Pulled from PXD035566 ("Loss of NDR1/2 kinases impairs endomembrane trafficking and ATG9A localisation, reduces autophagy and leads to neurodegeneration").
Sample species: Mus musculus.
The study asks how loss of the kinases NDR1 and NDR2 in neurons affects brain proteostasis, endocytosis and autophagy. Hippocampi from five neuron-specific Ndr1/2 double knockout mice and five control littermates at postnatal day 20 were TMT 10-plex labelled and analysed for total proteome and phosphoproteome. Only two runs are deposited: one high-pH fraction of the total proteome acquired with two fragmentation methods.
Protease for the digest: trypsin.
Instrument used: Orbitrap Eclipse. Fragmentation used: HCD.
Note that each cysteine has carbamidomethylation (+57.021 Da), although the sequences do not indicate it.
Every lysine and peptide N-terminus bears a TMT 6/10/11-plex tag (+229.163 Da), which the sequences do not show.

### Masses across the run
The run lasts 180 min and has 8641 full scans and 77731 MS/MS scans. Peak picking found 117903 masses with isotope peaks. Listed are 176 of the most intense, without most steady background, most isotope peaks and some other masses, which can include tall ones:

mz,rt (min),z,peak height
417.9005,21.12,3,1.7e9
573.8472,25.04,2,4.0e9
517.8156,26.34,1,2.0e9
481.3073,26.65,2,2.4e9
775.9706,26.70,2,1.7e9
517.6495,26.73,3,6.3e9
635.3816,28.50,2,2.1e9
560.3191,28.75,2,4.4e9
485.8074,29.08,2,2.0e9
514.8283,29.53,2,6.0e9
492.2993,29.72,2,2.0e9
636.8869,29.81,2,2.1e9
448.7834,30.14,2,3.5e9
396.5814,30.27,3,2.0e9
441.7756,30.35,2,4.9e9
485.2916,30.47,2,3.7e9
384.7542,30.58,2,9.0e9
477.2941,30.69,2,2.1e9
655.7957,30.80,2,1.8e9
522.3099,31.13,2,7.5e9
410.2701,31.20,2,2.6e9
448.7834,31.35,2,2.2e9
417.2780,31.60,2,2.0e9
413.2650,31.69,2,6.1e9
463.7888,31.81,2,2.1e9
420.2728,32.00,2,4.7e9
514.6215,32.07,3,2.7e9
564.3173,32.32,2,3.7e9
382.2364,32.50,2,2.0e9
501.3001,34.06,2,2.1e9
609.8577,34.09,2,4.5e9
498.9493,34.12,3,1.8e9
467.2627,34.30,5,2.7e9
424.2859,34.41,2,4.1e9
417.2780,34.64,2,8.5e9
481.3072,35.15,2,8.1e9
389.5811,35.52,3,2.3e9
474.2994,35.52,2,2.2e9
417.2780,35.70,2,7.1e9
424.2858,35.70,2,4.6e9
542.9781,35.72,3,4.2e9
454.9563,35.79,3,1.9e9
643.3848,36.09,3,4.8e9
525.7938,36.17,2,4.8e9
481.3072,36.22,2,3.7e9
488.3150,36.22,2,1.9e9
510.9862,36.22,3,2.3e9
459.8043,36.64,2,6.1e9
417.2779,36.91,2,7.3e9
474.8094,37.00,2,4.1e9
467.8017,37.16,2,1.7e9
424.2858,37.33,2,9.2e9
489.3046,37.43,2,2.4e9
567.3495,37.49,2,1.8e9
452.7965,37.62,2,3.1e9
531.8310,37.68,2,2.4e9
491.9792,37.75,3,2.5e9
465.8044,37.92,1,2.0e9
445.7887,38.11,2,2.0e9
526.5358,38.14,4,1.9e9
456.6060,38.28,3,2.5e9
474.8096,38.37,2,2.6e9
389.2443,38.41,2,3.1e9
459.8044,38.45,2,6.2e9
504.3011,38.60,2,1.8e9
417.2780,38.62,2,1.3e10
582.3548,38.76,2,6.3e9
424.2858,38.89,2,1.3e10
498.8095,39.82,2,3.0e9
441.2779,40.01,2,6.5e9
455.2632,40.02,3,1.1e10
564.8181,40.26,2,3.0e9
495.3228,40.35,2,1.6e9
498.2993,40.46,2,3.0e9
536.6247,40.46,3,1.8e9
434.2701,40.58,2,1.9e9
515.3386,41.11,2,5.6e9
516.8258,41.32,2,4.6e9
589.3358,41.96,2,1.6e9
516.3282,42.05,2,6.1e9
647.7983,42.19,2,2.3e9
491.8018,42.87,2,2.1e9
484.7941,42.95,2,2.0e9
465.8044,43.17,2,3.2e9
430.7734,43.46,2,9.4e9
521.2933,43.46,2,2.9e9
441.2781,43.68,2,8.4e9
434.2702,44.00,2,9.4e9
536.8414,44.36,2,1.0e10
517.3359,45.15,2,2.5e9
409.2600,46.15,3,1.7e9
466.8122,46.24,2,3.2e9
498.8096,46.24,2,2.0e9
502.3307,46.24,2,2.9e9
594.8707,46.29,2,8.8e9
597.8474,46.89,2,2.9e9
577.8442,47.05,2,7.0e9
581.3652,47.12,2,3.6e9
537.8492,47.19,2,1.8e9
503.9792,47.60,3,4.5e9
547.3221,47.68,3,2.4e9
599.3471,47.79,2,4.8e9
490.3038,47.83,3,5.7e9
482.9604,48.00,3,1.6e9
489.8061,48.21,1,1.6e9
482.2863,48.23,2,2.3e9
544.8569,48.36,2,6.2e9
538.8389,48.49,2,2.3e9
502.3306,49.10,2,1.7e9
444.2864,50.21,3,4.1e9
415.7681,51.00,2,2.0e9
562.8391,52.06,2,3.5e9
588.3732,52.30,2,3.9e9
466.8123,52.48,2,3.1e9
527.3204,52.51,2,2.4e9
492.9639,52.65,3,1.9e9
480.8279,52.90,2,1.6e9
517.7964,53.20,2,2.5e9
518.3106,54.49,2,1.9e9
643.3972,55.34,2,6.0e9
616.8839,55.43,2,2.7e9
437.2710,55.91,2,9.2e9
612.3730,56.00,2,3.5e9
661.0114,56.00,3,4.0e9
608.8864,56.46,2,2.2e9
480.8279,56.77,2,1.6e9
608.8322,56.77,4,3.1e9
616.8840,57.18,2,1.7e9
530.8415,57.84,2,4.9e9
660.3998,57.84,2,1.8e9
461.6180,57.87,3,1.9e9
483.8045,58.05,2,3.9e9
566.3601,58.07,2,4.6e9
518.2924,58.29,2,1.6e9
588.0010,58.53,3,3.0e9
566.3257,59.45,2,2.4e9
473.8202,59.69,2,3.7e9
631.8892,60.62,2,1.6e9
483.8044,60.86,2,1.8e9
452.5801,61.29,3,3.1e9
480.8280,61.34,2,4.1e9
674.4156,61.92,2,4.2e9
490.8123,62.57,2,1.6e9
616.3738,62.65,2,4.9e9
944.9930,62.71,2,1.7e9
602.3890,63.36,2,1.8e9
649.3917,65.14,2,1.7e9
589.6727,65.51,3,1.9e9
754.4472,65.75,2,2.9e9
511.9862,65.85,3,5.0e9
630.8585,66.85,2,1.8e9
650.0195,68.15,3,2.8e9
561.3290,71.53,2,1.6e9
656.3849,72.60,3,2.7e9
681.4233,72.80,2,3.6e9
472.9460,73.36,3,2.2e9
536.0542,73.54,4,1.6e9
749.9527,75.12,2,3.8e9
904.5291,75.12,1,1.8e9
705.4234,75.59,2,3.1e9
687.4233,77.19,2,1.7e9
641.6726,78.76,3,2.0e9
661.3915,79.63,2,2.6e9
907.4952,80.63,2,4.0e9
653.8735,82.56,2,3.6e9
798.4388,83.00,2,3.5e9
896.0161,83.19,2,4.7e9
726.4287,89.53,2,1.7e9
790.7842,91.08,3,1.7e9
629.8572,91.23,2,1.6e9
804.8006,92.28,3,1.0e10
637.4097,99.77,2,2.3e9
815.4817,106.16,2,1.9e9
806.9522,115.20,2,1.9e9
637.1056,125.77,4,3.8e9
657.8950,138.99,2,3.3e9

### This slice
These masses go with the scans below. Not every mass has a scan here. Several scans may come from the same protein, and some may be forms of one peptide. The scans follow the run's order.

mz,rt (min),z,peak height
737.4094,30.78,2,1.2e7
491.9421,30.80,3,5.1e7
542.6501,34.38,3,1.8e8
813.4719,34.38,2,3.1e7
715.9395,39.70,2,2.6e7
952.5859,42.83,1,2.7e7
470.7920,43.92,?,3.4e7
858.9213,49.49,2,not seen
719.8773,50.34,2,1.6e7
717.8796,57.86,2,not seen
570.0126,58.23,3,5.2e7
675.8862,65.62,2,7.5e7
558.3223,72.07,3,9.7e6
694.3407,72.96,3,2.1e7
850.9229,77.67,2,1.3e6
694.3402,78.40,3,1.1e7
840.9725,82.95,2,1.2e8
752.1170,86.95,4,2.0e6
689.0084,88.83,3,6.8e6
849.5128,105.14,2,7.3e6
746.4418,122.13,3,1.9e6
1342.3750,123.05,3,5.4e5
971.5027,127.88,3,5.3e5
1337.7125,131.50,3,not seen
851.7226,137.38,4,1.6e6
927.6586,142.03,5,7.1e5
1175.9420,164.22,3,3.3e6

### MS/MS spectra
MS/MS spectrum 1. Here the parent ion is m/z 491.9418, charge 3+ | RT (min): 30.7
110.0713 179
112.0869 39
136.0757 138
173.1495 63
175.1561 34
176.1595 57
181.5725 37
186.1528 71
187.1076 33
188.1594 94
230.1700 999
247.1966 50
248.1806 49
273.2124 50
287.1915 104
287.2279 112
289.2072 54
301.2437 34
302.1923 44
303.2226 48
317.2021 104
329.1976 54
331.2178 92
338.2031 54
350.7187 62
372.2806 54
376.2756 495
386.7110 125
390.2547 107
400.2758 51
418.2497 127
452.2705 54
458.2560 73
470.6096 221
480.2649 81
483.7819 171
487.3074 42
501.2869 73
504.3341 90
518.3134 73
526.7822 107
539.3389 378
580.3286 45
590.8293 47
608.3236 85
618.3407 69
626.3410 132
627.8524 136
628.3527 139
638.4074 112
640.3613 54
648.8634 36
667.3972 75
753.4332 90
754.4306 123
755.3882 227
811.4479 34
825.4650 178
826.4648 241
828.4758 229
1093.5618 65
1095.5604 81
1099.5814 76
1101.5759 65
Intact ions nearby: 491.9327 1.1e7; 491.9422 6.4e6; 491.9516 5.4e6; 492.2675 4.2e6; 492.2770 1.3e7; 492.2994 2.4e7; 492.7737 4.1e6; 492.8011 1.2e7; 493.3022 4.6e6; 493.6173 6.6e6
Fragment annotation: 376.2756 (y_1 +K), 539.3389 (y_2 +Y), 638.4074 (y_3 +V), 753.4332 (y_4 +D), 331.2178 (b_1 +T), 418.2497 (b_2 +S), 501.2869 (b_3-CH4SO), 303.2226 (a_1), 390.2547 (a_2), 470.6096 (precursor-CH4SO^3), 112.0869 (imm(R-NH3)), 136.0757 (imm(Y)), 230.1700 (cleaved tag)
Best candidate: TSM(ox)RDVYK 99%

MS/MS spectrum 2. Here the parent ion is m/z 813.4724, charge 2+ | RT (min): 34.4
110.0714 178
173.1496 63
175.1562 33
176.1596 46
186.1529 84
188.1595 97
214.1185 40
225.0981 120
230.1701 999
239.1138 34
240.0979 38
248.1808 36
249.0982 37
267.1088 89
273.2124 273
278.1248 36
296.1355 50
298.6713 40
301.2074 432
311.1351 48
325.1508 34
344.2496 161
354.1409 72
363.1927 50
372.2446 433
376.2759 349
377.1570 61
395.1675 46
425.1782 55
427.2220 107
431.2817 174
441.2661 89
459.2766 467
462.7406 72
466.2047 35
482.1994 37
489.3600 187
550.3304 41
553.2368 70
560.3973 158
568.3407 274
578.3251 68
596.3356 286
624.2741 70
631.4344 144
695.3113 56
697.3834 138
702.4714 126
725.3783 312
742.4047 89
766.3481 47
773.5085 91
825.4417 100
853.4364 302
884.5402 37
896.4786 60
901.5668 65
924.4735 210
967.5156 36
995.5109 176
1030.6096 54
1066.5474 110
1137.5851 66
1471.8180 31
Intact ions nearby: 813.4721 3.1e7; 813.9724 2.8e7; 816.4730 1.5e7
Fragment annotation: 376.2759 (y_1 +K), 489.3600 (y_2 +L), 560.3973 (y_3 +A), 631.4344 (y_4 +A), 702.4714 (y_5 +A), 773.5085 (y_6 +A), 901.5668 (y_7 +Q), 1030.6096 (y_8 +E), 301.2074 (b_1 +A), 372.2446 (b_2 +A), 459.2766 (b_3 +S), 596.3356 (b_4 +H), 725.3783 (b_5 +E), 853.4364 (b_6 +Q), 427.2220 (b_6^2), 924.4735 (b_7 +A), 462.7406 (b_7^2), 995.5109 (b_8 +A), 1066.5474 (b_9 +A), 1137.5851 (b_10 +A), 884.5402 (y_7-NH3), 441.2661 (b_3-H2O), 578.3251 (b_4-H2O), 273.2124 (a_1), 344.2496 (a_2), 431.2817 (a_3), 568.3407 (a_4), 697.3834 (a_5), 825.4417 (a_6), 896.4786 (a_7), 967.5156 (a_8), 214.1185 (AAA internal), 225.0981 (SH internal), 239.1138 (HE-CO internal), 249.0982 (HE-H2O internal), 267.1088 (HE internal), 278.1248 (ASH-H2O internal), 296.1355 (ASH internal), 354.1409 (SHE internal), 377.1570 (HEQ-H2O internal), 395.1675 (HEQ internal), 425.1782 (ASHE internal), 466.2047 (HEQA internal), 482.1994 (SHEQ internal), 110.0714 (imm(H)), 230.1701 (cleaved tag)
Best candidate: AASHEQAAAALK 99%

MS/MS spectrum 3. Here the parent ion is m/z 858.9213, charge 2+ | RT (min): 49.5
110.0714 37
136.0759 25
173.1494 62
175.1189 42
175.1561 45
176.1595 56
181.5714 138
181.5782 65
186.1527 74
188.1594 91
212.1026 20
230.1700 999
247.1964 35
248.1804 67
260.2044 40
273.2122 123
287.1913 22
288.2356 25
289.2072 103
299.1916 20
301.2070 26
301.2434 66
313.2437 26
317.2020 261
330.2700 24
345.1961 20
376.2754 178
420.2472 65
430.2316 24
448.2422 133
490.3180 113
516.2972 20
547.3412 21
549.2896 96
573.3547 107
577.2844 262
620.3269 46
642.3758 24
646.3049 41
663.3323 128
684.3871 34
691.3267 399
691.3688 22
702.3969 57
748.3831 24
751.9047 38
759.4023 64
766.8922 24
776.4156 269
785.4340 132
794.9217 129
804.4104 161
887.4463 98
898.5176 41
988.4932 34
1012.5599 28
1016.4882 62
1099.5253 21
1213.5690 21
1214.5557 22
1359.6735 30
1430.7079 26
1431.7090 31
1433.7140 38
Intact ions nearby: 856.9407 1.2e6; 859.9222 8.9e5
Fragment annotation: 376.2754 (y_1 +K), 490.3180 (y_2 +N), 317.2020 (b_1 +S), 448.2422 (b_2 +M), 577.2844 (b_3 +E), 691.3267 (b_4 +N), 804.4104 (b_5 +I), 573.3547 (y_3-CH4SO), 620.3269 (y_3-NH3), 702.3969 (y_4-CH4SO), 748.3831 (y_4-H2O), 430.2316 (b_2-H2O), 887.4463 (b_6-CH4SO), 1016.4882 (b_7-CH4SO), 289.2072 (a_1), 420.2472 (a_2), 549.2896 (a_3), 663.3323 (a_4), 776.4156 (a_5), 230.1700 (cleaved tag)
Best candidate: SMENIM(ox)EM(ox)NK 99%

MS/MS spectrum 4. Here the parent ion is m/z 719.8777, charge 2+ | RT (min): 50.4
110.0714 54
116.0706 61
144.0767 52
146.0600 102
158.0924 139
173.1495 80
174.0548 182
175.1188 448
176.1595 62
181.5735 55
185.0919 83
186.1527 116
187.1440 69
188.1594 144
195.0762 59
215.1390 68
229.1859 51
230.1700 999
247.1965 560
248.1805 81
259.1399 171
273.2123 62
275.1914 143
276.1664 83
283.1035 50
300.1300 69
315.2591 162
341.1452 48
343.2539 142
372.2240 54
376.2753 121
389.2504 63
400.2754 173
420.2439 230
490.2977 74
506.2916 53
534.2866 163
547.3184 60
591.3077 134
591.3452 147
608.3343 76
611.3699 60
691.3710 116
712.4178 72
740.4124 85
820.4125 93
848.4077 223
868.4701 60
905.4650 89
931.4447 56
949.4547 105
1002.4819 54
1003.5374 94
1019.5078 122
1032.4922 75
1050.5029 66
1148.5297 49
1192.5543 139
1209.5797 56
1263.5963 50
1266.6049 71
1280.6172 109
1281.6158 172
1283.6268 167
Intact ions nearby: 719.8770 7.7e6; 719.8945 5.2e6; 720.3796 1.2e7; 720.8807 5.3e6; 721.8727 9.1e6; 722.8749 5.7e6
Fragment annotation: 175.1188 (y_1 +R), 276.1664 (y_2 +T), 389.2504 (y_3 +L), 490.2977 (y_4 +T), 591.3452 (y_5 +T), 905.4650 (y_8 +GQE), 1019.5078 (y_9 +N), 420.2439 (b_1 +W(kyn)), 534.2866 (b_2 +N), 591.3077 (b_3 +G), 848.4077 (b_5 +QE), 949.4547 (b_6 +T), 1050.5029 (b_7 +T), 158.0924 (y_1-NH3), 259.1399 (y_2-NH3), 372.2240 (y_3-NH3), 1002.4819 (y_9-NH3), 931.4447 (b_6-H2O), 1032.4922 (b_7-H2O), 506.2916 (a_2), 820.4125 (a_5), 300.1300 (NGQ internal), 230.1700 (cleaved tag)
Best candidate: W(kyn)NGQETTLTR 90%

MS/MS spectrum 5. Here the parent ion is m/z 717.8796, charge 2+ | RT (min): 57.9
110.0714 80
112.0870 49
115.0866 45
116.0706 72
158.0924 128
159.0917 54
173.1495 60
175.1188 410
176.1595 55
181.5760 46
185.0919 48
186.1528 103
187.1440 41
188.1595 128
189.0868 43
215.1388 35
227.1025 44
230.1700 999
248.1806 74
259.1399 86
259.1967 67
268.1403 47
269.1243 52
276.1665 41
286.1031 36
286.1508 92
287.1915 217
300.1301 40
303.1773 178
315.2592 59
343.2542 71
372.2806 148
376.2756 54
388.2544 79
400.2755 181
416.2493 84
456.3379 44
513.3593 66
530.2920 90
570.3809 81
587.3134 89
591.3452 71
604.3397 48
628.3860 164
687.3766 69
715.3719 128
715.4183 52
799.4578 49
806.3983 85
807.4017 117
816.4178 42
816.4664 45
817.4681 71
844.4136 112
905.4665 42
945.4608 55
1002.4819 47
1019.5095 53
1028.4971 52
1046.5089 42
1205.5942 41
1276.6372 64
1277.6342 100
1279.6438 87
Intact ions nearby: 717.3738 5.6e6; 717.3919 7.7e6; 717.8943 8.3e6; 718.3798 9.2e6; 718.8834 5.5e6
Against scan 4, this peptide measures about 4.00 Da lighter. Recurring here: that scan's y_1, y_2, y_5, y_8 and y_9. Moved by the same mass: scan 4's b_1 to 416.2493, b_2 to 530.2920, b_3 to 587.3134, b_5 to 844.4136, b_6 to 945.4608.
Fragment annotation: 175.1188 (y_1 +R), 276.1665 (y_2 +T), 591.3452 (y_5 +TTL), 905.4665 (y_8 +GQE), 1019.5095 (y_9 +N), 416.2493 (b_1 +W), 530.2920 (b_2 +N), 587.3134 (b_3 +G), 715.3719 (b_4 +Q), 844.4136 (b_5 +E), 945.4608 (b_6 +T), 1046.5089 (b_7 +T), 158.0924 (y_1-NH3), 259.1399 (y_2-NH3), 1002.4819 (y_9-NH3), 1028.4971 (b_7-H2O), 388.2544 (a_1), 687.3766 (a_4), 816.4178 (a_5), 300.1301 (NGQ internal), 112.0870 (imm(R-NH3)), 159.0917 (imm(W)), 230.1700 (cleaved tag)
Best candidate: WNGQETTLTR 99%
Further peaks fit a co-eluting peptide: GIIDSTVSEQR, 2+, precursor 717.39. Ions: 303.1773 (y_2), 400.2755 (b_2), 513.3593 (b_3), 628.3860 (b_4), 715.4183 (b_5), 806.3983 (y_7), 816.4664 (b_6)

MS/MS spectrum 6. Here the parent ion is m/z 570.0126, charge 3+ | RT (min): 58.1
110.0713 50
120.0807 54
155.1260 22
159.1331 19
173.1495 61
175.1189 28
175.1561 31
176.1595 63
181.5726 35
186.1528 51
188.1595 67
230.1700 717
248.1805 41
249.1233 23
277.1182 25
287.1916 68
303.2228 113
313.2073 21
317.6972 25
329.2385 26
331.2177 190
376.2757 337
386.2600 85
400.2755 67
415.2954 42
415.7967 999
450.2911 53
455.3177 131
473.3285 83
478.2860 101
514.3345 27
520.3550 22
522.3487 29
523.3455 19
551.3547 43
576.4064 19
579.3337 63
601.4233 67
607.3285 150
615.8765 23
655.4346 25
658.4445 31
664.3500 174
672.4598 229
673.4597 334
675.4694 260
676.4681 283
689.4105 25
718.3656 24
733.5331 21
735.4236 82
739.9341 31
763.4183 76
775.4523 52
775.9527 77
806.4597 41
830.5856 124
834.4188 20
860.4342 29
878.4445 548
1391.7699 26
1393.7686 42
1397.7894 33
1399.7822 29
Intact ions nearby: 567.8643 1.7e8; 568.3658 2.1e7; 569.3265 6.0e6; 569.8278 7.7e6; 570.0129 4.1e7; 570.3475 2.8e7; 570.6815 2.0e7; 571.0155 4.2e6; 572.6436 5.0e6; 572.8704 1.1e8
Fragment annotation: 376.2757 (y_1 +K), 733.5331 (y_2 +K), 830.5856 (y_3 +P), 415.7967 (y_3^2), 551.3547 (y_6^2 +GVD), 615.8765 (y_7^2 +E), 689.4105 (y_8^2 +F), 331.2177 (b_1 +T), 478.2860 (b_2 +F), 607.3285 (b_3 +E), 664.3500 (b_4 +G), 763.4183 (b_5 +V), 878.4445 (b_6 +D), 514.3345 (y_5-NH3^2), 860.4342 (b_6-H2O), 303.2228 (a_1), 450.2911 (a_2), 579.3337 (a_3), 735.4236 (a_5), 249.1233 (FE-CO internal), 277.1182 (FE internal), 455.3177 (PK internal), 120.0807 (imm(F)), 230.1700 (cleaved tag)
Best candidate: TFEGVDPKK 99%

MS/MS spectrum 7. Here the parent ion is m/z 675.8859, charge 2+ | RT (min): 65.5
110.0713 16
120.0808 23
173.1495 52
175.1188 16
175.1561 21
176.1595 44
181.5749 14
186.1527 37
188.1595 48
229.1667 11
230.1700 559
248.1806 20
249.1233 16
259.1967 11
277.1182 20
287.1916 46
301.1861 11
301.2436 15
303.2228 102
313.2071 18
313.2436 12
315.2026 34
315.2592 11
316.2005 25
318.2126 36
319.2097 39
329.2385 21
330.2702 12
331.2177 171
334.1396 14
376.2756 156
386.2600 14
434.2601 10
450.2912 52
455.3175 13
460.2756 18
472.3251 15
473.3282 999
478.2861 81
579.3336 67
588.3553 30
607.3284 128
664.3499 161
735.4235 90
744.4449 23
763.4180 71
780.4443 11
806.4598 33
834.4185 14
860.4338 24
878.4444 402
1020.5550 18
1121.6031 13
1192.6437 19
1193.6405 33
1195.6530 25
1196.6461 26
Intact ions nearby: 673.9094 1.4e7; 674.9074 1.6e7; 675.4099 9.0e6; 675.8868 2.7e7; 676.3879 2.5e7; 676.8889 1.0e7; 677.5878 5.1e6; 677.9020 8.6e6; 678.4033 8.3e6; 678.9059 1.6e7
Relative to scan 6, the neutral mass is about 357.26 Da lighter. The peaks in common include that scan's b_1, b_2, b_3, b_4, b_5, b_6 and y_1. Shifted by that mass: scan 6's y_3 to 473.3282 (y_2 here).
Fragment annotation: 376.2756 (y_1 +K), 473.3282 (y_2 +P), 588.3553 (y_3 +D), 744.4449 (y_5 +GV), 1020.5550 (y_7 +FE), 331.2177 (b_1 +T), 478.2861 (b_2 +F), 607.3284 (b_3 +E), 664.3499 (b_4 +G), 763.4180 (b_5 +V), 878.4444 (b_6 +D), 455.3175 (y_2-H2O), 460.2756 (b_2-H2O), 860.4338 (b_6-H2O), 303.2228 (a_1), 450.2912 (a_2), 579.3336 (a_3), 735.4235 (a_5), 249.1233 (FE-CO internal), 277.1182 (FE internal), 334.1396 (FEG internal), 120.0808 (imm(F)), 230.1700 (cleaved tag)
Best candidate: TFEGVDPK 99%

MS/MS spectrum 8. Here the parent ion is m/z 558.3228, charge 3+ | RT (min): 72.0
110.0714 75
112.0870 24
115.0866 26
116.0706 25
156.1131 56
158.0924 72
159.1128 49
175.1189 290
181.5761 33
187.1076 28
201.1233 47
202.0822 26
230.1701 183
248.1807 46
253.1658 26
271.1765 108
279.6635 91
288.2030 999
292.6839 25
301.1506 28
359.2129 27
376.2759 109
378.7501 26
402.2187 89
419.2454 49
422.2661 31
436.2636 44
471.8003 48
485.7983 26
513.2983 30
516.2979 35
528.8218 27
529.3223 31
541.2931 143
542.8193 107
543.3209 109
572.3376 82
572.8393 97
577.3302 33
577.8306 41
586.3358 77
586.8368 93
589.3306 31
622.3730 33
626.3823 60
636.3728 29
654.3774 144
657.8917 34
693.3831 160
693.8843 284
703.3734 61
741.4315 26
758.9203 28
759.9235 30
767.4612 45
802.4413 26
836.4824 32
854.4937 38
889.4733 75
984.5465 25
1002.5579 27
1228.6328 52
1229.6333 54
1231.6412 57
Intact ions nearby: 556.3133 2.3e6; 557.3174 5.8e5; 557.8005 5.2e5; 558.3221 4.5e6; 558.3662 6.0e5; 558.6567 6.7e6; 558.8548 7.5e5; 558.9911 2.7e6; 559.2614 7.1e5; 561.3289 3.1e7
Fragment annotation: 175.1189 (y_1 +R), 288.2030 (y_2 +L), 589.3306 (y_5 +SVD), 703.3734 (y_6 +N), 802.4413 (y_7 +V), 889.4733 (y_8 +S), 1002.5579 (y_9 +I), 636.3728 (y_11^2 +RI), 693.8843 (y_12^2 +D), 402.2187 (b_2 +GD), 279.6635 (b_3^2 +R), 436.2636 (b_6^2 +IIS), 485.7983 (b_7^2 +V), 542.8193 (b_8^2 +N), 586.3358 (b_9^2 +S), 693.3831 (b_11^2 +VD), 158.0924 (y_1-NH3), 271.1765 (y_2-NH3), 984.5465 (y_9-H2O), 541.2931 (b_3-NH3), 654.3774 (b_4-NH3), 767.4612 (b_5-NH3), 854.4937 (b_6-NH3), 577.3302 (b_9-H2O^2), 159.1128 (SV-CO internal), 187.1076 (SV internal), 201.1233 (IS internal), 202.0822 (NS internal), 301.1506 (SVN internal), 112.0870 (imm(R-NH3)), 230.1701 (cleaved tag), 543.3209 (b_8^2 M+1), 577.8306 (b_9-H2O^2 M+1), 586.8368 (b_9^2 M+1)
Best candidate: GDRIISVNSVDLR 99%

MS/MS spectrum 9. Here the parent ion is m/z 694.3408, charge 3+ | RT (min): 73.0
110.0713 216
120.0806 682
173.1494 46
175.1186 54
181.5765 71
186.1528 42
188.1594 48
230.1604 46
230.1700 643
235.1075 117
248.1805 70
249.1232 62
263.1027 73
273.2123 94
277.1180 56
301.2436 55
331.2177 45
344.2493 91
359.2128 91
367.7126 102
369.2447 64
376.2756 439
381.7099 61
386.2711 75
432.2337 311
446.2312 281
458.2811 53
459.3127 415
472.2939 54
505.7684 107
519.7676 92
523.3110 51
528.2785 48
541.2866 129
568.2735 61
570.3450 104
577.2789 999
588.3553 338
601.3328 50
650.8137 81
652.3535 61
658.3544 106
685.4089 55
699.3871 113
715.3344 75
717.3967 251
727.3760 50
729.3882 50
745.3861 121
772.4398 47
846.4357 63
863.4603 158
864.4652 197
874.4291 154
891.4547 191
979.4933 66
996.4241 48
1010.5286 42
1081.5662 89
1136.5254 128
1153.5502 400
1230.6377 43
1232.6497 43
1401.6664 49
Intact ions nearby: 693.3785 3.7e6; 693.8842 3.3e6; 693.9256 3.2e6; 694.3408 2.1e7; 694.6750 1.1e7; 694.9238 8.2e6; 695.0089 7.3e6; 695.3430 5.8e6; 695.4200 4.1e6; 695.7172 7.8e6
Fragment annotation: 376.2756 (y_1 +K), 523.3110 (y_2 +M(ox)), 652.3535 (y_3 +E), 386.2711 (b_1 +R), 381.7099 (b_5^2), 891.4547 (b_6 +E), 446.2312 (b_6^2), 519.7676 (b_7^2 +F), 1153.5502 (b_8 +D), 577.2789 (b_8^2), 650.8137 (b_9^2 +F), 715.3344 (b_10^2 +E), 459.3127 (y_2-CH4SO), 588.3553 (y_3-CH4SO), 717.3967 (y_4-CH4SO), 864.4652 (y_5-CH4SO), 979.4933 (y_6-CH4SO), 601.3328 (b_3-NH3), 658.3544 (b_4-NH3), 745.3861 (b_5-NH3), 874.4291 (b_6-NH3), 1136.5254 (b_8-NH3), 568.2735 (b_8-H2O^2), 863.4603 (a_6), 235.1075 (FD-CO internal), 249.1232 (EF-CO internal), 263.1027 (FD internal), 277.1180 (EF internal), 120.0806 (imm(F)), 230.1700 (cleaved tag)
Best candidate: RMTGSEFDFEEM(ox)K 99%

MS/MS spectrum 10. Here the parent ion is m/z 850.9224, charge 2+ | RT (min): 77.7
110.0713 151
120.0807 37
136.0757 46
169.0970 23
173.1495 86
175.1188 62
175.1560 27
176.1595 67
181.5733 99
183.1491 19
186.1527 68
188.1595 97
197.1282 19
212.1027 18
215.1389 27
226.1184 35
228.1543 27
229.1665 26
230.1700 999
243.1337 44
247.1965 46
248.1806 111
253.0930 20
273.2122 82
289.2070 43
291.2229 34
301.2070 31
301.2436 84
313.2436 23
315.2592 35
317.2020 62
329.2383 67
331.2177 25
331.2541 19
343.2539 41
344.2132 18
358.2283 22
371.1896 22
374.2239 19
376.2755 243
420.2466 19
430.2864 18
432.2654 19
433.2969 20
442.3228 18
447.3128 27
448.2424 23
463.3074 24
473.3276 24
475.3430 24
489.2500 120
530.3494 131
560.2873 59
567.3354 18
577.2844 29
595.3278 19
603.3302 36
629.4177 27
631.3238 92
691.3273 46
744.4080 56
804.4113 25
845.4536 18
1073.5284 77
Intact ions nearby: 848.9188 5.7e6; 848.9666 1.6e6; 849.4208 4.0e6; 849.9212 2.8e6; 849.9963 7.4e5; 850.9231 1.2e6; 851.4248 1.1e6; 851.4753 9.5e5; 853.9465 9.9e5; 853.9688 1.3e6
Relative to scan 3, this peptide measures about 16.00 Da lighter. Recurring here: scan 3's b_1, b_2, b_3, b_4, b_5 and y_1.
Fragment annotation: 376.2755 (y_1 +K), 317.2020 (b_1 +S), 448.2424 (b_2 +M), 577.2844 (b_3 +E), 691.3273 (b_4 +N), 804.4113 (b_5 +I), 289.2070 (a_1), 420.2466 (a_2), 230.1700 (cleaved tag)
Best candidate: SMENIM(ox)EMNK 65%; or SMENIMEM(ox)NK 25%

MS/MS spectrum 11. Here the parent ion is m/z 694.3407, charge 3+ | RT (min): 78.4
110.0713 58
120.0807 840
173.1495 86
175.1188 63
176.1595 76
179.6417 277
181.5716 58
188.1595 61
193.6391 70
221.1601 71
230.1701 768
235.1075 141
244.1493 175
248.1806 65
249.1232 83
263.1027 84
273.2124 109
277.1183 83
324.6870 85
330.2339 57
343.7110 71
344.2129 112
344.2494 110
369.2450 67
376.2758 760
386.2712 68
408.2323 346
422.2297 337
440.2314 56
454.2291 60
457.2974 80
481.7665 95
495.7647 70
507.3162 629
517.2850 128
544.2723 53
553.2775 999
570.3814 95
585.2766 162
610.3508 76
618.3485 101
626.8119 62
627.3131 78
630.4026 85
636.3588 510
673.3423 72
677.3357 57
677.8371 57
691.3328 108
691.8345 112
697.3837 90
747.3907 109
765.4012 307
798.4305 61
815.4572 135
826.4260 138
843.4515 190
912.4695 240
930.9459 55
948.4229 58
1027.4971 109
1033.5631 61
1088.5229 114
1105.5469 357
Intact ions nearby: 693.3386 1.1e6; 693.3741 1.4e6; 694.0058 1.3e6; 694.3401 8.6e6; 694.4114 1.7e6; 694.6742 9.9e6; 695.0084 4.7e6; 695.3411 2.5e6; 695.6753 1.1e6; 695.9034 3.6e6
Fragment annotation: 376.2758 (y_1 +K), 507.3162 (y_2 +M), 636.3588 (y_3 +E), 765.4012 (y_4 +E), 912.4695 (y_5 +F), 1027.4971 (y_6 +D), 386.2712 (b_1 +R), 193.6391 (b_1^2), 454.2291 (b_6^2), 585.2766 (b_8^2 +FD), 618.3485 (y_3-H2O), 747.3907 (y_4-H2O), 843.4515 (b_6-CH4SO), 1105.5469 (b_8-CH4SO), 120.0807 (imm(F)), 230.1701 (cleaved tag)
Best candidate: RM(ox)TGSEFDFEEMK 99%

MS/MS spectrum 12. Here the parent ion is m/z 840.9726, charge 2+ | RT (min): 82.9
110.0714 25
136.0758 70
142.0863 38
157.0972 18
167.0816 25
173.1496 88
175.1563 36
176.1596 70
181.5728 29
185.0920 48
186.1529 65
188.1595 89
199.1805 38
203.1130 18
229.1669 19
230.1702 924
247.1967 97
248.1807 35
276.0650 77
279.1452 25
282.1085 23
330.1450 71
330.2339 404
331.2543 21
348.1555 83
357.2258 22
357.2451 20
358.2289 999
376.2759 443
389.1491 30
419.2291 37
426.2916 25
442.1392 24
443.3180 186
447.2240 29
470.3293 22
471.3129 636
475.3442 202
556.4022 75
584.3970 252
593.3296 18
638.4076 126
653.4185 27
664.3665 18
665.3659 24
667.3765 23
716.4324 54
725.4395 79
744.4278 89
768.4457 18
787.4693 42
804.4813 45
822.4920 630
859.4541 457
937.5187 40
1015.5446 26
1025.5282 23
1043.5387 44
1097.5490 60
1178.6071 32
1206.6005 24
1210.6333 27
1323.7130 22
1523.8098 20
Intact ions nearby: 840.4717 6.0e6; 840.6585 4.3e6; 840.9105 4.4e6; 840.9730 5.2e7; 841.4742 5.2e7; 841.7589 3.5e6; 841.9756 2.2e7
Fragment annotation: 376.2759 (y_1 +K), 475.3442 (y_2 +V), 638.4076 (y_3 +Y), 725.4395 (y_4 +S), 822.4920 (y_5 +P), 937.5187 (y_6 +D), 1097.5490 (y_7 +C), 1210.6333 (y_8 +I), 1323.7130 (y_9 +L), 358.2289 (b_1 +Q), 471.3129 (b_2 +L), 584.3970 (b_3 +I), 744.4278 (b_4 +C), 859.4541 (b_5 +D), 1043.5387 (b_7 +PS), 1206.6005 (b_8 +Y), 804.4813 (y_5-H2O), 1025.5282 (b_7-H2O), 330.2339 (a_1), 443.3180 (a_2), 556.4022 (a_3), 716.4324 (a_4), 1015.5446 (a_7), 1178.6071 (a_8), 157.0972 (PS-CO internal), 167.0816 (PS-H2O internal), 185.0920 (PS internal), 276.0650 (CD internal), 330.1450 (PSY-H2O internal), 348.1555 (PSY internal), 389.1491 (ICD internal), 447.2240 (PSYV internal), 136.0758 (imm(Y)), 230.1702 (cleaved tag)
Best candidate: QLICDPSYVK 99%

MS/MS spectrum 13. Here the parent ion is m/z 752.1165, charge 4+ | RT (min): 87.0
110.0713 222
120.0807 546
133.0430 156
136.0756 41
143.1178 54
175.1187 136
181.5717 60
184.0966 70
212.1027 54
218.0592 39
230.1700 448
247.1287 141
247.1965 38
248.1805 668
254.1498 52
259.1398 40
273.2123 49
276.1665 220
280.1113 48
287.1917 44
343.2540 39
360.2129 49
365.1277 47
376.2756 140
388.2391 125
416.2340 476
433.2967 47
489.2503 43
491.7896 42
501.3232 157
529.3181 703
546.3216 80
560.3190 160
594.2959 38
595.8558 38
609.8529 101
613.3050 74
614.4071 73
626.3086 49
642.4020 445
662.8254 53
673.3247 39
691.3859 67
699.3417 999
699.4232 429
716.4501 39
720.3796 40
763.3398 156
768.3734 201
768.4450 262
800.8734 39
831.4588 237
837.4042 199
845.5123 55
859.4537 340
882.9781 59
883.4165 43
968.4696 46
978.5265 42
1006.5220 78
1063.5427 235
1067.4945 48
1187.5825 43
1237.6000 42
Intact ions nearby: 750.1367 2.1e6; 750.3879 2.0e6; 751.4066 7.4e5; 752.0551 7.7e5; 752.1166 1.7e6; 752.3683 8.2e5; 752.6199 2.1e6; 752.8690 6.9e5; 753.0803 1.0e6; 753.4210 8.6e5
Fragment annotation: 175.1187 (y_1 +R), 287.1917 (b_1 +G), 416.2340 (b_2 +E), 529.3181 (b_3 +L), 642.4020 (b_4 +L), 699.4232 (b_5 +G), 859.4537 (b_6 +C), 1006.5220 (b_7 +F), 1063.5427 (b_8 +G), 388.2391 (a_2), 501.3232 (a_3), 614.4071 (a_4), 831.4588 (a_6), 978.5265 (a_7), 212.1027 (PGG internal), 365.1277 (GCF internal), 110.0713 (imm(H)), 120.0807 (imm(F)), 133.0430 (imm(C(cam))), 230.1700 (cleaved tag)
Best candidate: GELLGCFGLTEPNHGSDPGGM(ox)ETRAR at M+2 55%; or GELLGCFGLTEPNHGSDP(ox)GGMETRAR at M+2 25%

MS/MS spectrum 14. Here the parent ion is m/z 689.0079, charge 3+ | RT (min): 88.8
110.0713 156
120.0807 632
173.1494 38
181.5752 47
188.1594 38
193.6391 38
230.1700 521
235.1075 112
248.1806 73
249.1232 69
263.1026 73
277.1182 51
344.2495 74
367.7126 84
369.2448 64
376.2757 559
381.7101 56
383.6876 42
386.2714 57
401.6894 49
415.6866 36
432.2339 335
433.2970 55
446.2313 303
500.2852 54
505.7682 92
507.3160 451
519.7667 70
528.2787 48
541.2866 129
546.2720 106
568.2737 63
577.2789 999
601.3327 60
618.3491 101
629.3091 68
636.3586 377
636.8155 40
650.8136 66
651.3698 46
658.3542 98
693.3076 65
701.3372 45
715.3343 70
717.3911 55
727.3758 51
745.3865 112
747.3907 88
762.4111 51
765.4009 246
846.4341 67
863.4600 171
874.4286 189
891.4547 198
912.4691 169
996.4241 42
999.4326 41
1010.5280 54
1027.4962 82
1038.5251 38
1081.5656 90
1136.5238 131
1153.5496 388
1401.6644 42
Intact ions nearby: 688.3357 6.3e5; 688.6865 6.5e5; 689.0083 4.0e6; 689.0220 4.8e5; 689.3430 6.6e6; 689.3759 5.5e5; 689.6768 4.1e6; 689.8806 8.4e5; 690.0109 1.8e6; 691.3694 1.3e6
Compared with scan 11, this peptide measures about 16.00 Da lighter. Recurring here: that scan's b_1, b_1^2, y_1, y_2, y_3, y_4, y_5 and y_6. Moved by the same mass, divided by the ion's charge: that scan's b_6^2 to 446.2313, b_8^2 to 577.2789.
Fragment annotation: 376.2757 (y_1 +K), 507.3160 (y_2 +M), 636.3586 (y_3 +E), 765.4009 (y_4 +E), 912.4691 (y_5 +F), 1027.4962 (y_6 +D), 386.2714 (b_1 +R), 193.6391 (b_1^2), 762.4111 (b_5), 381.7101 (b_5^2), 891.4547 (b_6 +E), 446.2313 (b_6^2), 1038.5251 (b_7 +F), 519.7667 (b_7^2), 1153.5496 (b_8 +D), 577.2789 (b_8^2), 650.8136 (b_9^2 +F), 715.3343 (b_10^2 +E), 618.3491 (y_3-H2O), 747.3907 (y_4-H2O), 500.2852 (b_2-NH3), 601.3327 (b_3-NH3), 658.3542 (b_4-NH3), 745.3865 (b_5-NH3), 874.4286 (b_6-NH3), 1136.5238 (b_8-NH3), 568.2737 (b_8-H2O^2), 863.4600 (a_6), 1010.5280 (a_7), 235.1075 (FD-CO internal), 249.1232 (EF-CO internal), 263.1026 (FD internal), 277.1182 (EF internal), 120.0807 (imm(F)), 230.1700 (cleaved tag)
Best candidate: RMTGSEFDFEEMK 99%

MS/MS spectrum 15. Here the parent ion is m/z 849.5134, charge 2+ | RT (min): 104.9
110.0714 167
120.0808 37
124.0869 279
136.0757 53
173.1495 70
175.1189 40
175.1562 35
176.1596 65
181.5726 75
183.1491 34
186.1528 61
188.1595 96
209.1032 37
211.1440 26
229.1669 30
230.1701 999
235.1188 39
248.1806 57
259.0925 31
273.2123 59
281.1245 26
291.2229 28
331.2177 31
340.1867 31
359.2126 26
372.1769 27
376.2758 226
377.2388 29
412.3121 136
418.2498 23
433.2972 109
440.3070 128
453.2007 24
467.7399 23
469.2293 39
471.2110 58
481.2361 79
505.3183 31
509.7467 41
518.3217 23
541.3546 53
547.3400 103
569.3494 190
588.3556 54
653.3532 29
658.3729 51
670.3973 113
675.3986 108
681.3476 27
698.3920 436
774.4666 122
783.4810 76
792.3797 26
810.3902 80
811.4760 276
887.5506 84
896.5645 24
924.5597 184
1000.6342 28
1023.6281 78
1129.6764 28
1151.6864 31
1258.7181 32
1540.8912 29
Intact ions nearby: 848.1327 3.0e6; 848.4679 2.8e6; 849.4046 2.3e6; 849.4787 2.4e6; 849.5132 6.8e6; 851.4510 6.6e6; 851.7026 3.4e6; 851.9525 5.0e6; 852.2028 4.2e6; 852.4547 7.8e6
Fragment annotation: 376.2758 (y_1 +K), 433.2972 (y_2 +G), 547.3400 (y_3 +N), 675.3986 (y_4 +Q), 774.4666 (y_5 +V), 887.5506 (y_6 +I), 1000.6342 (y_7 +I), 1129.6764 (y_8 +E), 1258.7181 (y_9 +E), 440.3070 (b_2 +PI), 569.3494 (b_3 +E), 698.3920 (b_4 +E), 811.4760 (b_5 +I), 924.5597 (b_6 +I), 1023.6281 (b_7 +V), 1151.6864 (b_8 +Q), 658.3729 (y_4-NH3), 412.3121 (a_2), 541.3546 (a_3), 670.3973 (a_4), 783.4810 (a_5), 896.5645 (a_6), 259.0925 (EE internal), 372.1769 (IEE internal), 230.1701 (cleaved tag)
Best candidate: PIEEIIVQNGK 99%

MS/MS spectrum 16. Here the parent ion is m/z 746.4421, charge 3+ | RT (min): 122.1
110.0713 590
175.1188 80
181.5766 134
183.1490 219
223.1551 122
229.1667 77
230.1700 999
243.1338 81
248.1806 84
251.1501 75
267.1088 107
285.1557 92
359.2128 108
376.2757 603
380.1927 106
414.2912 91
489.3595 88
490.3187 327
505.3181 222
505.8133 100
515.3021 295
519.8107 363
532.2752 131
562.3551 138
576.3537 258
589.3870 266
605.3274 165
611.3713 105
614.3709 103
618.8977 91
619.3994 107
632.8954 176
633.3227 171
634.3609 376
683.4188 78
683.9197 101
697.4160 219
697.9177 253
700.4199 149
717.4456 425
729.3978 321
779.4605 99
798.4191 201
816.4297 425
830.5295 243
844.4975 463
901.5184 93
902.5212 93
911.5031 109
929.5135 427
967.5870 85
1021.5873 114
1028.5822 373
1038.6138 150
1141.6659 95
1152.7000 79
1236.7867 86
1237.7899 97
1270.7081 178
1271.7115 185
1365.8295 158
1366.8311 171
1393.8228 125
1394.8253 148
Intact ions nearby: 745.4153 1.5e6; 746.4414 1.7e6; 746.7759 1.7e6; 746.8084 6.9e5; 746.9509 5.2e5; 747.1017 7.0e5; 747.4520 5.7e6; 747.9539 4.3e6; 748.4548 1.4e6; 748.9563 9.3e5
Fragment annotation: 376.2757 (y_1 +K), 505.3181 (y_2 +Q(deam)), 634.3609 (y_3 +E), 844.4975 (y_5 +PI), 359.2128 (b_1 +E), 1038.6138 (b_7), 519.8107 (b_7^2), 576.3537 (b_8^2 +L), 632.8954 (b_9^2 +L), 1393.8228 (b_10 +E), 697.4160 (b_10^2), 611.3713 (b_3-NH3), 779.4605 (b_5-NH3), 1021.5873 (b_7-NH3), 1365.8295 (a_10), 230.1700 (cleaved tag), 697.9177 (b_10^2 M+1), 1366.8311 (a_10 M+1), 1394.8253 (b_10 M+1)
Best candidate: EIRPALELLEPIEQ(deam)K 99%

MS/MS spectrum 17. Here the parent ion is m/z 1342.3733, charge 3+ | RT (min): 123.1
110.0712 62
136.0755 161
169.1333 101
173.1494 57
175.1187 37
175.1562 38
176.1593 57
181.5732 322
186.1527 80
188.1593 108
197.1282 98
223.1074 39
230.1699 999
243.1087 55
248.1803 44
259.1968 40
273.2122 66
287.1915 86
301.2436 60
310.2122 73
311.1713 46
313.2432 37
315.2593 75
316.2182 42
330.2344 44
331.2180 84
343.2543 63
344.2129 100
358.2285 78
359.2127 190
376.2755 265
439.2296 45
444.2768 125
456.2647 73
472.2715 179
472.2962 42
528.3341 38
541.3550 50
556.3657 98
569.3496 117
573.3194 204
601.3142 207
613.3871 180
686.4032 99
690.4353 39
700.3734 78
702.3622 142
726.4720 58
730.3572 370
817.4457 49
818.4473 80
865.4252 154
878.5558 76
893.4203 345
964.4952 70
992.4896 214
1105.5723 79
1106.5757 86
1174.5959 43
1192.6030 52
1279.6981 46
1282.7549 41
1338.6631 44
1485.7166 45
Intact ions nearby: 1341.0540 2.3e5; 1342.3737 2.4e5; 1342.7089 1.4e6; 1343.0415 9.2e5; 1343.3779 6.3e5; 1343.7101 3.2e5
Fragment annotation: 376.2755 (y_1 +K), 287.1915 (b_1 +G), 344.2129 (b_2 +G), 472.2715 (b_3 +Q), 601.3142 (b_4 +E), 730.3572 (b_5 +E), 893.4203 (b_6 +Y), 992.4896 (b_7 +V), 1105.5723 (b_8 +L), 1192.6030 (b_9 +S), 556.3657 (y_3-CH4SO), 613.3871 (y_4-CH4SO), 726.4720 (y_5-CH4SO), 1174.5959 (b_9-H2O), 259.1968 (a_1), 316.2182 (a_2), 444.2768 (a_3), 573.3194 (a_4), 702.3622 (a_5), 865.4252 (a_6), 964.4952 (a_7), 310.2122 (PVI internal), 311.1713 (PVN internal), 439.2296 (PVNQ internal), 136.0755 (imm(Y)), 230.1699 (cleaved tag), 1106.5757 (b_8 M+1)
Best candidate: GGQEEYVLSYEPVNQQEVNYTRPVIILGPM(ox)K 90%

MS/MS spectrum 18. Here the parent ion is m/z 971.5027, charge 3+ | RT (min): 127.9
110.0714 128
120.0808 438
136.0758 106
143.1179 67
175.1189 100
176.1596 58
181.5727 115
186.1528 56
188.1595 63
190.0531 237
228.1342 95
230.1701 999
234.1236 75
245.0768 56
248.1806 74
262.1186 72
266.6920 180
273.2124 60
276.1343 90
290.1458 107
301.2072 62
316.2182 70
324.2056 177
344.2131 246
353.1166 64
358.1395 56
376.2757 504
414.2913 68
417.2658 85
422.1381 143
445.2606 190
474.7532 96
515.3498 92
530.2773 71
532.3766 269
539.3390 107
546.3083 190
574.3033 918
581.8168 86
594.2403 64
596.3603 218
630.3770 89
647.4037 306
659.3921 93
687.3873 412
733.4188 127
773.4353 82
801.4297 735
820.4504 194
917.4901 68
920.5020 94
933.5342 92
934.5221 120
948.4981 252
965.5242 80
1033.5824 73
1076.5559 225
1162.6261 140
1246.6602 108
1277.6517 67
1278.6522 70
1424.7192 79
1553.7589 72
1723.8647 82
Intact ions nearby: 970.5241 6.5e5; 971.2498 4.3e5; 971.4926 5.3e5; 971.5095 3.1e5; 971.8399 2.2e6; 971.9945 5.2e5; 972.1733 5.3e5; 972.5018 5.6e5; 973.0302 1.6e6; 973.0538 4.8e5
Fragment annotation: 376.2757 (y_1 +K), 532.3766 (y_2 +R), 266.6920 (y_2^2), 647.4037 (y_3 +D), 324.2056 (y_3^2), 934.5221 (y_6 +TAD), 1033.5824 (y_7 +V), 1162.6261 (y_8 +E), 581.8168 (y_8^2), 1277.6517 (y_9 +D), 1424.7192 (y_10 +F), 1553.7589 (y_11 +E), 1723.8647 (y_13 +GI), 344.2131 (b_1 +N), 445.2606 (b_2 +T), 574.3033 (b_3 +E), 687.3873 (b_4 +I), 801.4297 (b_5 +N), 948.4981 (b_6 +F), 1076.5559 (b_7 +Q), 1246.6602 (b_9 +LG), 515.3498 (y_2-NH3), 630.3770 (y_3-NH3), 917.4901 (y_6-NH3), 316.2182 (a_1), 417.2658 (a_2), 546.3083 (a_3), 659.3921 (a_4), 773.4353 (a_5), 920.5020 (a_6), 228.1342 (IN internal), 234.1236 (NF-CO internal), 245.0768 (DE internal), 262.1186 (NF internal), 276.1343 (FQ internal), 120.0808 (imm(F)), 230.1701 (cleaved tag), 1278.6522 (y_9 M+1)
Best candidate: NTEINFQLGIEFDEVTADDRK 99%

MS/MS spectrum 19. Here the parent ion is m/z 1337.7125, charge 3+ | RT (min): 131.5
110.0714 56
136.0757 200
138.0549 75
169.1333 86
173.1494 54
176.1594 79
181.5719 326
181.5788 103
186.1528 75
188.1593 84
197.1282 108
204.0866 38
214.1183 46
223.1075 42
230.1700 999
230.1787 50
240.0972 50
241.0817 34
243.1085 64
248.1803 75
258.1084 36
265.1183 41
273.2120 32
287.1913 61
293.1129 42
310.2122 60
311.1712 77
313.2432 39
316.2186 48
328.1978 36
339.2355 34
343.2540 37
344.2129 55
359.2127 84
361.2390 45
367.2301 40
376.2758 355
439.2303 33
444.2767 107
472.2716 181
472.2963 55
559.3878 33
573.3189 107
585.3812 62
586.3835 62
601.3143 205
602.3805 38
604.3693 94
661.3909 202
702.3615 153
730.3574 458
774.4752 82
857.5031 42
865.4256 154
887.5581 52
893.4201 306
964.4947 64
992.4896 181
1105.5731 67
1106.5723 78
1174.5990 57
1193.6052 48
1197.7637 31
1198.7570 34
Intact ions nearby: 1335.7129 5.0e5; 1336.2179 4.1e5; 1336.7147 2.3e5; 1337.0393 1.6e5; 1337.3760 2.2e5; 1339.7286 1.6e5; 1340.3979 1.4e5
Fragment annotation: 376.2758 (y_1 +K), 604.3693 (y_3 +PM), 661.3909 (y_4 +G), 774.4752 (y_5 +L), 887.5581 (y_6 +I), 287.1913 (b_1 +G), 344.2129 (b_2 +G), 472.2716 (b_3 +Q), 601.3143 (b_4 +E), 730.3574 (b_5 +E), 893.4201 (b_6 +Y), 992.4896 (b_7 +V), 1105.5731 (b_8 +L), 857.5031 (y_13-NH3^2), 1174.5990 (b_9-H2O), 316.2186 (a_2), 573.3189 (a_4), 702.3615 (a_5), 865.4256 (a_6), 964.4947 (a_7), 169.1333 (PV-CO internal), 197.1282 (PV internal), 214.1183 (VN internal), 240.0972 (QE-H2O internal), 243.1085 (NQ internal), 258.1084 (QE internal), 265.1183 (YT internal), 293.1129 (EY internal), 310.2122 (PVI internal), 311.1712 (PVN internal), 439.2303 (PVNQ internal), 136.0757 (imm(Y)), 230.1700 (cleaved tag), 1106.5723 (b_8 M+1)
Best candidate: GGQEEYVLSYEPVNQQEVNYTRPVIILGPMK at M+2 90%

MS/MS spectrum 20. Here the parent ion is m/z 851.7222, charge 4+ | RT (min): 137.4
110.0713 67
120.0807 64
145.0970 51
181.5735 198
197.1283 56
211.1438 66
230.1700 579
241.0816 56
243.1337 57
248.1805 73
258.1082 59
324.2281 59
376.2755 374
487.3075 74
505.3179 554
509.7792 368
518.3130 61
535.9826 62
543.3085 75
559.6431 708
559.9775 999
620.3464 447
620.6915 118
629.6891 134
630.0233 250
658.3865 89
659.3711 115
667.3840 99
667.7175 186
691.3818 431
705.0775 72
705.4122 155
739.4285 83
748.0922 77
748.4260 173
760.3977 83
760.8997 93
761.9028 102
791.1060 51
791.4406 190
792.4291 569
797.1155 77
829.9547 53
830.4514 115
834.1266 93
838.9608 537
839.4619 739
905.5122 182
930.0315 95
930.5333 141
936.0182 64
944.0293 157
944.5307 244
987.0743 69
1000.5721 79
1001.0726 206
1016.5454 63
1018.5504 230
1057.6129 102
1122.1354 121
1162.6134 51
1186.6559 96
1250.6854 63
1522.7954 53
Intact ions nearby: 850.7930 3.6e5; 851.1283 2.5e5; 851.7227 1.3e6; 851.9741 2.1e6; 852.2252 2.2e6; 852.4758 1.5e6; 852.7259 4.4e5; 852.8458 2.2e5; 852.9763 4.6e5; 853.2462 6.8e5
Fragment annotation: 376.2755 (y_1 +K), 505.3179 (y_2 +E), 620.3464 (y_3 +D), 691.3818 (y_4 +A), 792.4291 (y_5 +T), 905.5122 (y_6 +L), 1162.6134 (y_8 +EQ), 1018.5504 (b_7), 509.7792 (b_7^2), 838.9608 (b_10^2 +WKD), 559.6431 (b_10^3), 944.0293 (b_12^2 +PL), 629.6891 (b_12^3), 1000.5721 (b_13^2 +I), 667.3840 (b_13^3), 705.0775 (b_14^3 +L), 748.0922 (b_15^3 +E), 791.1060 (b_16^3 +E), 487.3075 (y_2-H2O), 1016.5454 (y_7-NH3), 543.3085 (b_3-NH3), 739.4285 (b_5-NH3), 829.9547 (b_10-H2O^2), 830.4514 (b_10-NH3^2), 197.1283 (PV internal), 211.1438 (PL internal), 243.1337 (LE internal), 258.1082 (EQ internal), 324.2281 (PLI internal), 659.3711 (DWK internal), 120.0807 (imm(F)), 230.1700 (cleaved tag), 559.9775 (b_10^3 M+1), 630.0233 (b_12^3 M+1), 667.7175 (b_13^3 M+1), 705.4122 (b_14^3 M+1), 748.4260 (b_15^3 M+1), 839.4619 (b_10^2 M+1), 944.5307 (b_12^2 M+1)
Best candidate: SSRPVFDWKDPLILEEQLTADEK 99%

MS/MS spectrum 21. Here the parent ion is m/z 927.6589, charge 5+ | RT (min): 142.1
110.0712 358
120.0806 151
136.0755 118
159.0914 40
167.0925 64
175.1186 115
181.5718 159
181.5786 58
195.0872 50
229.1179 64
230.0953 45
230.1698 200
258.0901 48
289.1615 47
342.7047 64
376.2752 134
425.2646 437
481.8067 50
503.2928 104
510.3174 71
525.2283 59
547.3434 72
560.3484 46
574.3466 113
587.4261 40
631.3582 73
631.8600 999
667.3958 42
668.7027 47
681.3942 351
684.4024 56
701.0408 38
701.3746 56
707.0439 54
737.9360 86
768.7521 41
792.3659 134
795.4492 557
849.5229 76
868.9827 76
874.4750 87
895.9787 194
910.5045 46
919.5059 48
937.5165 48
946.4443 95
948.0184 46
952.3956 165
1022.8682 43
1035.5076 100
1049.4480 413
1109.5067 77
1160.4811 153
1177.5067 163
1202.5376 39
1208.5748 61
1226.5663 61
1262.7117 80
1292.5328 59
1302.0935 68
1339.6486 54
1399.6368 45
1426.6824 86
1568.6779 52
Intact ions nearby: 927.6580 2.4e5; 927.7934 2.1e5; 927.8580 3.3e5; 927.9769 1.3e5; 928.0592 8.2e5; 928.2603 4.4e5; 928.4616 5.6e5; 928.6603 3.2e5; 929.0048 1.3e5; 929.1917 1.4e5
Fragment annotation: 175.1186 (y_1 +R), 289.1615 (y_2 +N), 503.2928 (y_4 +TI), 792.3659 (y_6 +CE), 952.3956 (y_7 +C), 1049.4480 (y_8 +P), 525.2283 (y_8^2), 1177.5067 (y_9 +Q), 1292.5328 (y_10 +D), 1568.6779 (y_12 +YL), 1302.0935 (y_21^2), 587.4261 (b_1 +K), 849.5229 (b_3 +FD), 425.2646 (b_3^2), 481.8067 (b_4^2 +L), 510.3174 (b_5^2 +G), 574.3466 (b_6^2 +Q), 1262.7117 (b_7 +D), 631.8600 (b_7^2), 681.3942 (b_8^2 +V), 737.9360 (b_9^2 +I), 795.4492 (b_10^2 +D), 868.9827 (b_11^2 +F), 919.5059 (b_12^2 +T), 948.0184 (b_13^2 +G), 707.0439 (b_15^3 +HS), 1022.8682 (b_23^3), 1160.4811 (y_9-NH3), 910.5045 (b_12-H2O^2), 167.0925 (GH-CO internal), 195.0872 (GH internal), 229.1179 (DL internal), 230.0953 (PC-CO internal), 258.0901 (PC internal), 110.0712 (imm(H)), 120.0806 (imm(F)), 136.0755 (imm(Y)), 230.1698 (cleaved tag)
Best candidate: KFDLGQDVIDFTGHSLALYRTDDYLDQPCCETINR 99%

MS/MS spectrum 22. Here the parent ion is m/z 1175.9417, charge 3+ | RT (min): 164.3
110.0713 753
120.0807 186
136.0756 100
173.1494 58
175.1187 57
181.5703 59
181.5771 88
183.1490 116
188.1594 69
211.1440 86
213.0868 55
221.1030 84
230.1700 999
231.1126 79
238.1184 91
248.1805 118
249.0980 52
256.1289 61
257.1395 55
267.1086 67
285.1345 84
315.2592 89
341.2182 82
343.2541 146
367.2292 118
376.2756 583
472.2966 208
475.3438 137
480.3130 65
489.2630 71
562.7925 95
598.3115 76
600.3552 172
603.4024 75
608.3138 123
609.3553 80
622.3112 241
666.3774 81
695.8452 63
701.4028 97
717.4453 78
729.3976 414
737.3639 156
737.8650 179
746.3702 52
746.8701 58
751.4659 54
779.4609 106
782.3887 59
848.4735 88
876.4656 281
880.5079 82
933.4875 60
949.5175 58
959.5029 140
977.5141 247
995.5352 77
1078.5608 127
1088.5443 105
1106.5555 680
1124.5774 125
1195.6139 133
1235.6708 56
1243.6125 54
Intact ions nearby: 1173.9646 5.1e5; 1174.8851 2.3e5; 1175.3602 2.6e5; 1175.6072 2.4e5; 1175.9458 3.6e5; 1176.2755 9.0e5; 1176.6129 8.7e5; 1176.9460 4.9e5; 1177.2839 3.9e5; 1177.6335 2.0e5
Fragment annotation: 376.2756 (y_1 +K), 475.3438 (y_2 +V), 603.4024 (y_3 +Q), 717.4453 (y_4 +N), 880.5079 (y_5 +Y), 343.2541 (b_1 +L), 472.2966 (b_2 +E), 600.3552 (b_3 +Q), 729.3976 (b_4 +E), 876.4656 (b_5 +F), 977.5141 (b_6 +T), 1106.5555 (b_7 +E), 1243.6125 (b_8 +H), 622.3112 (b_8^2), 695.8452 (b_9^2 +F), 746.3702 (b_10^2 +T), 1088.5443 (b_17^2), 959.5029 (b_6-H2O), 737.3639 (b_10-H2O^2), 315.2592 (a_1), 701.4028 (a_4), 848.4735 (a_5), 949.5175 (a_6), 1078.5608 (a_7), 249.0980 (EH-H2O internal), 257.1395 (HF-CO internal), 267.1086 (EH internal), 285.1345 (HF internal), 341.2182 (IVQ internal), 110.0713 (imm(H)), 120.0807 (imm(F)), 136.0756 (imm(Y)), 230.1700 (cleaved tag), 737.8650 (b_10-H2O^2 M+1), 746.8701 (b_10^2 M+1)
Best candidate: LEQEFTEHFTAIVQGDTLEDIYNQVK 98%

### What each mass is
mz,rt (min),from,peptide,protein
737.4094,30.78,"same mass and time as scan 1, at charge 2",TSM(ox)RDVYK,Gdi2
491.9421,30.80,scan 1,TSM(ox)RDVYK,Gdi2
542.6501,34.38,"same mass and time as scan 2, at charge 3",AASHEQAAAALK,Dlg1
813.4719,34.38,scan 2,AASHEQAAAALK,Dlg1
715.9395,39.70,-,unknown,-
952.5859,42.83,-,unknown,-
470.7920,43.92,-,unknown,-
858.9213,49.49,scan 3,SMENIM(ox)EM(ox)NK,Dlg1
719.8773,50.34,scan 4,W(kyn)NGQETTLTR,Fabp3
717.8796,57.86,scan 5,WNGQETTLTR,Fabp3
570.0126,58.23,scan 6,TFEGVDPKK,Gdi2
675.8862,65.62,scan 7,TFEGVDPK,Gdi2
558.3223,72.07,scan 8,GDRIISVNSVDLR,Dlg1
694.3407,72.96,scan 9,RMTGSEFDFEEM(ox)K,Gdi2
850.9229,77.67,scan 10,SMENIM(ox)EMNK (site uncertain),Dlg1
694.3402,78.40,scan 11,RM(ox)TGSEFDFEEMK,Gdi2
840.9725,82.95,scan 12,QLICDPSYVK,Gdi2
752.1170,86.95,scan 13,GELLGCFGLTEPNHGSDPGGM(ox)ETRAR at M+2 (uncertain),"Gcdh, if the peptide is right"
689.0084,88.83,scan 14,RMTGSEFDFEEMK,Gdi2
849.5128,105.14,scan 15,PIEEIIVQNGK,Gdi2
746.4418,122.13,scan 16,EIRPALELLEPIEQ(deam)K,Gdi2
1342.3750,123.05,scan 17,GGQEEYVLSYEPVNQQEVNYTRPVIILGPM(ox)K,a variant or close relative of Dlg1
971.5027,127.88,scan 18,NTEINFQLGIEFDEVTADDRK,Fabp3
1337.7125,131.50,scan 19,GGQEEYVLSYEPVNQQEVNYTRPVIILGPMK at M+2,a variant or close relative of Dlg1
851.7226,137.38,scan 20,SSRPVFDWKDPLILEEQLTADEK,Gcdh
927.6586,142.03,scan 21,KFDLGQDVIDFTGHSLALYRTDDYLDQPCCETINR,Gdi2
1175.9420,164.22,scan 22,LEQEFTEHFTAIVQGDTLEDIYNQVK,Dlg1

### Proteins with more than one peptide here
- Scans 1, 6, 7, 9, 11, 12, 14, 15, 16 and 21: 8 peptides of Rab GDP dissociation inhibitor beta (Gdi2, Q61598). These scans cover residues 157-208, 254-264, 279-288, 365-379 and 423-435 of its 445 residues.
- Scans 2, 3, 8, 10, 17, 19 and 22: 5 peptides of Disks large homolog 1 (Dlg1, Q811D0) or of its close relatives.
- Scans 4, 5 and 18: 2 peptides of Fatty acid-binding protein, heart (Fabp3, P11404). These scans cover residues 60-80 and 98-107 of its 133 residues.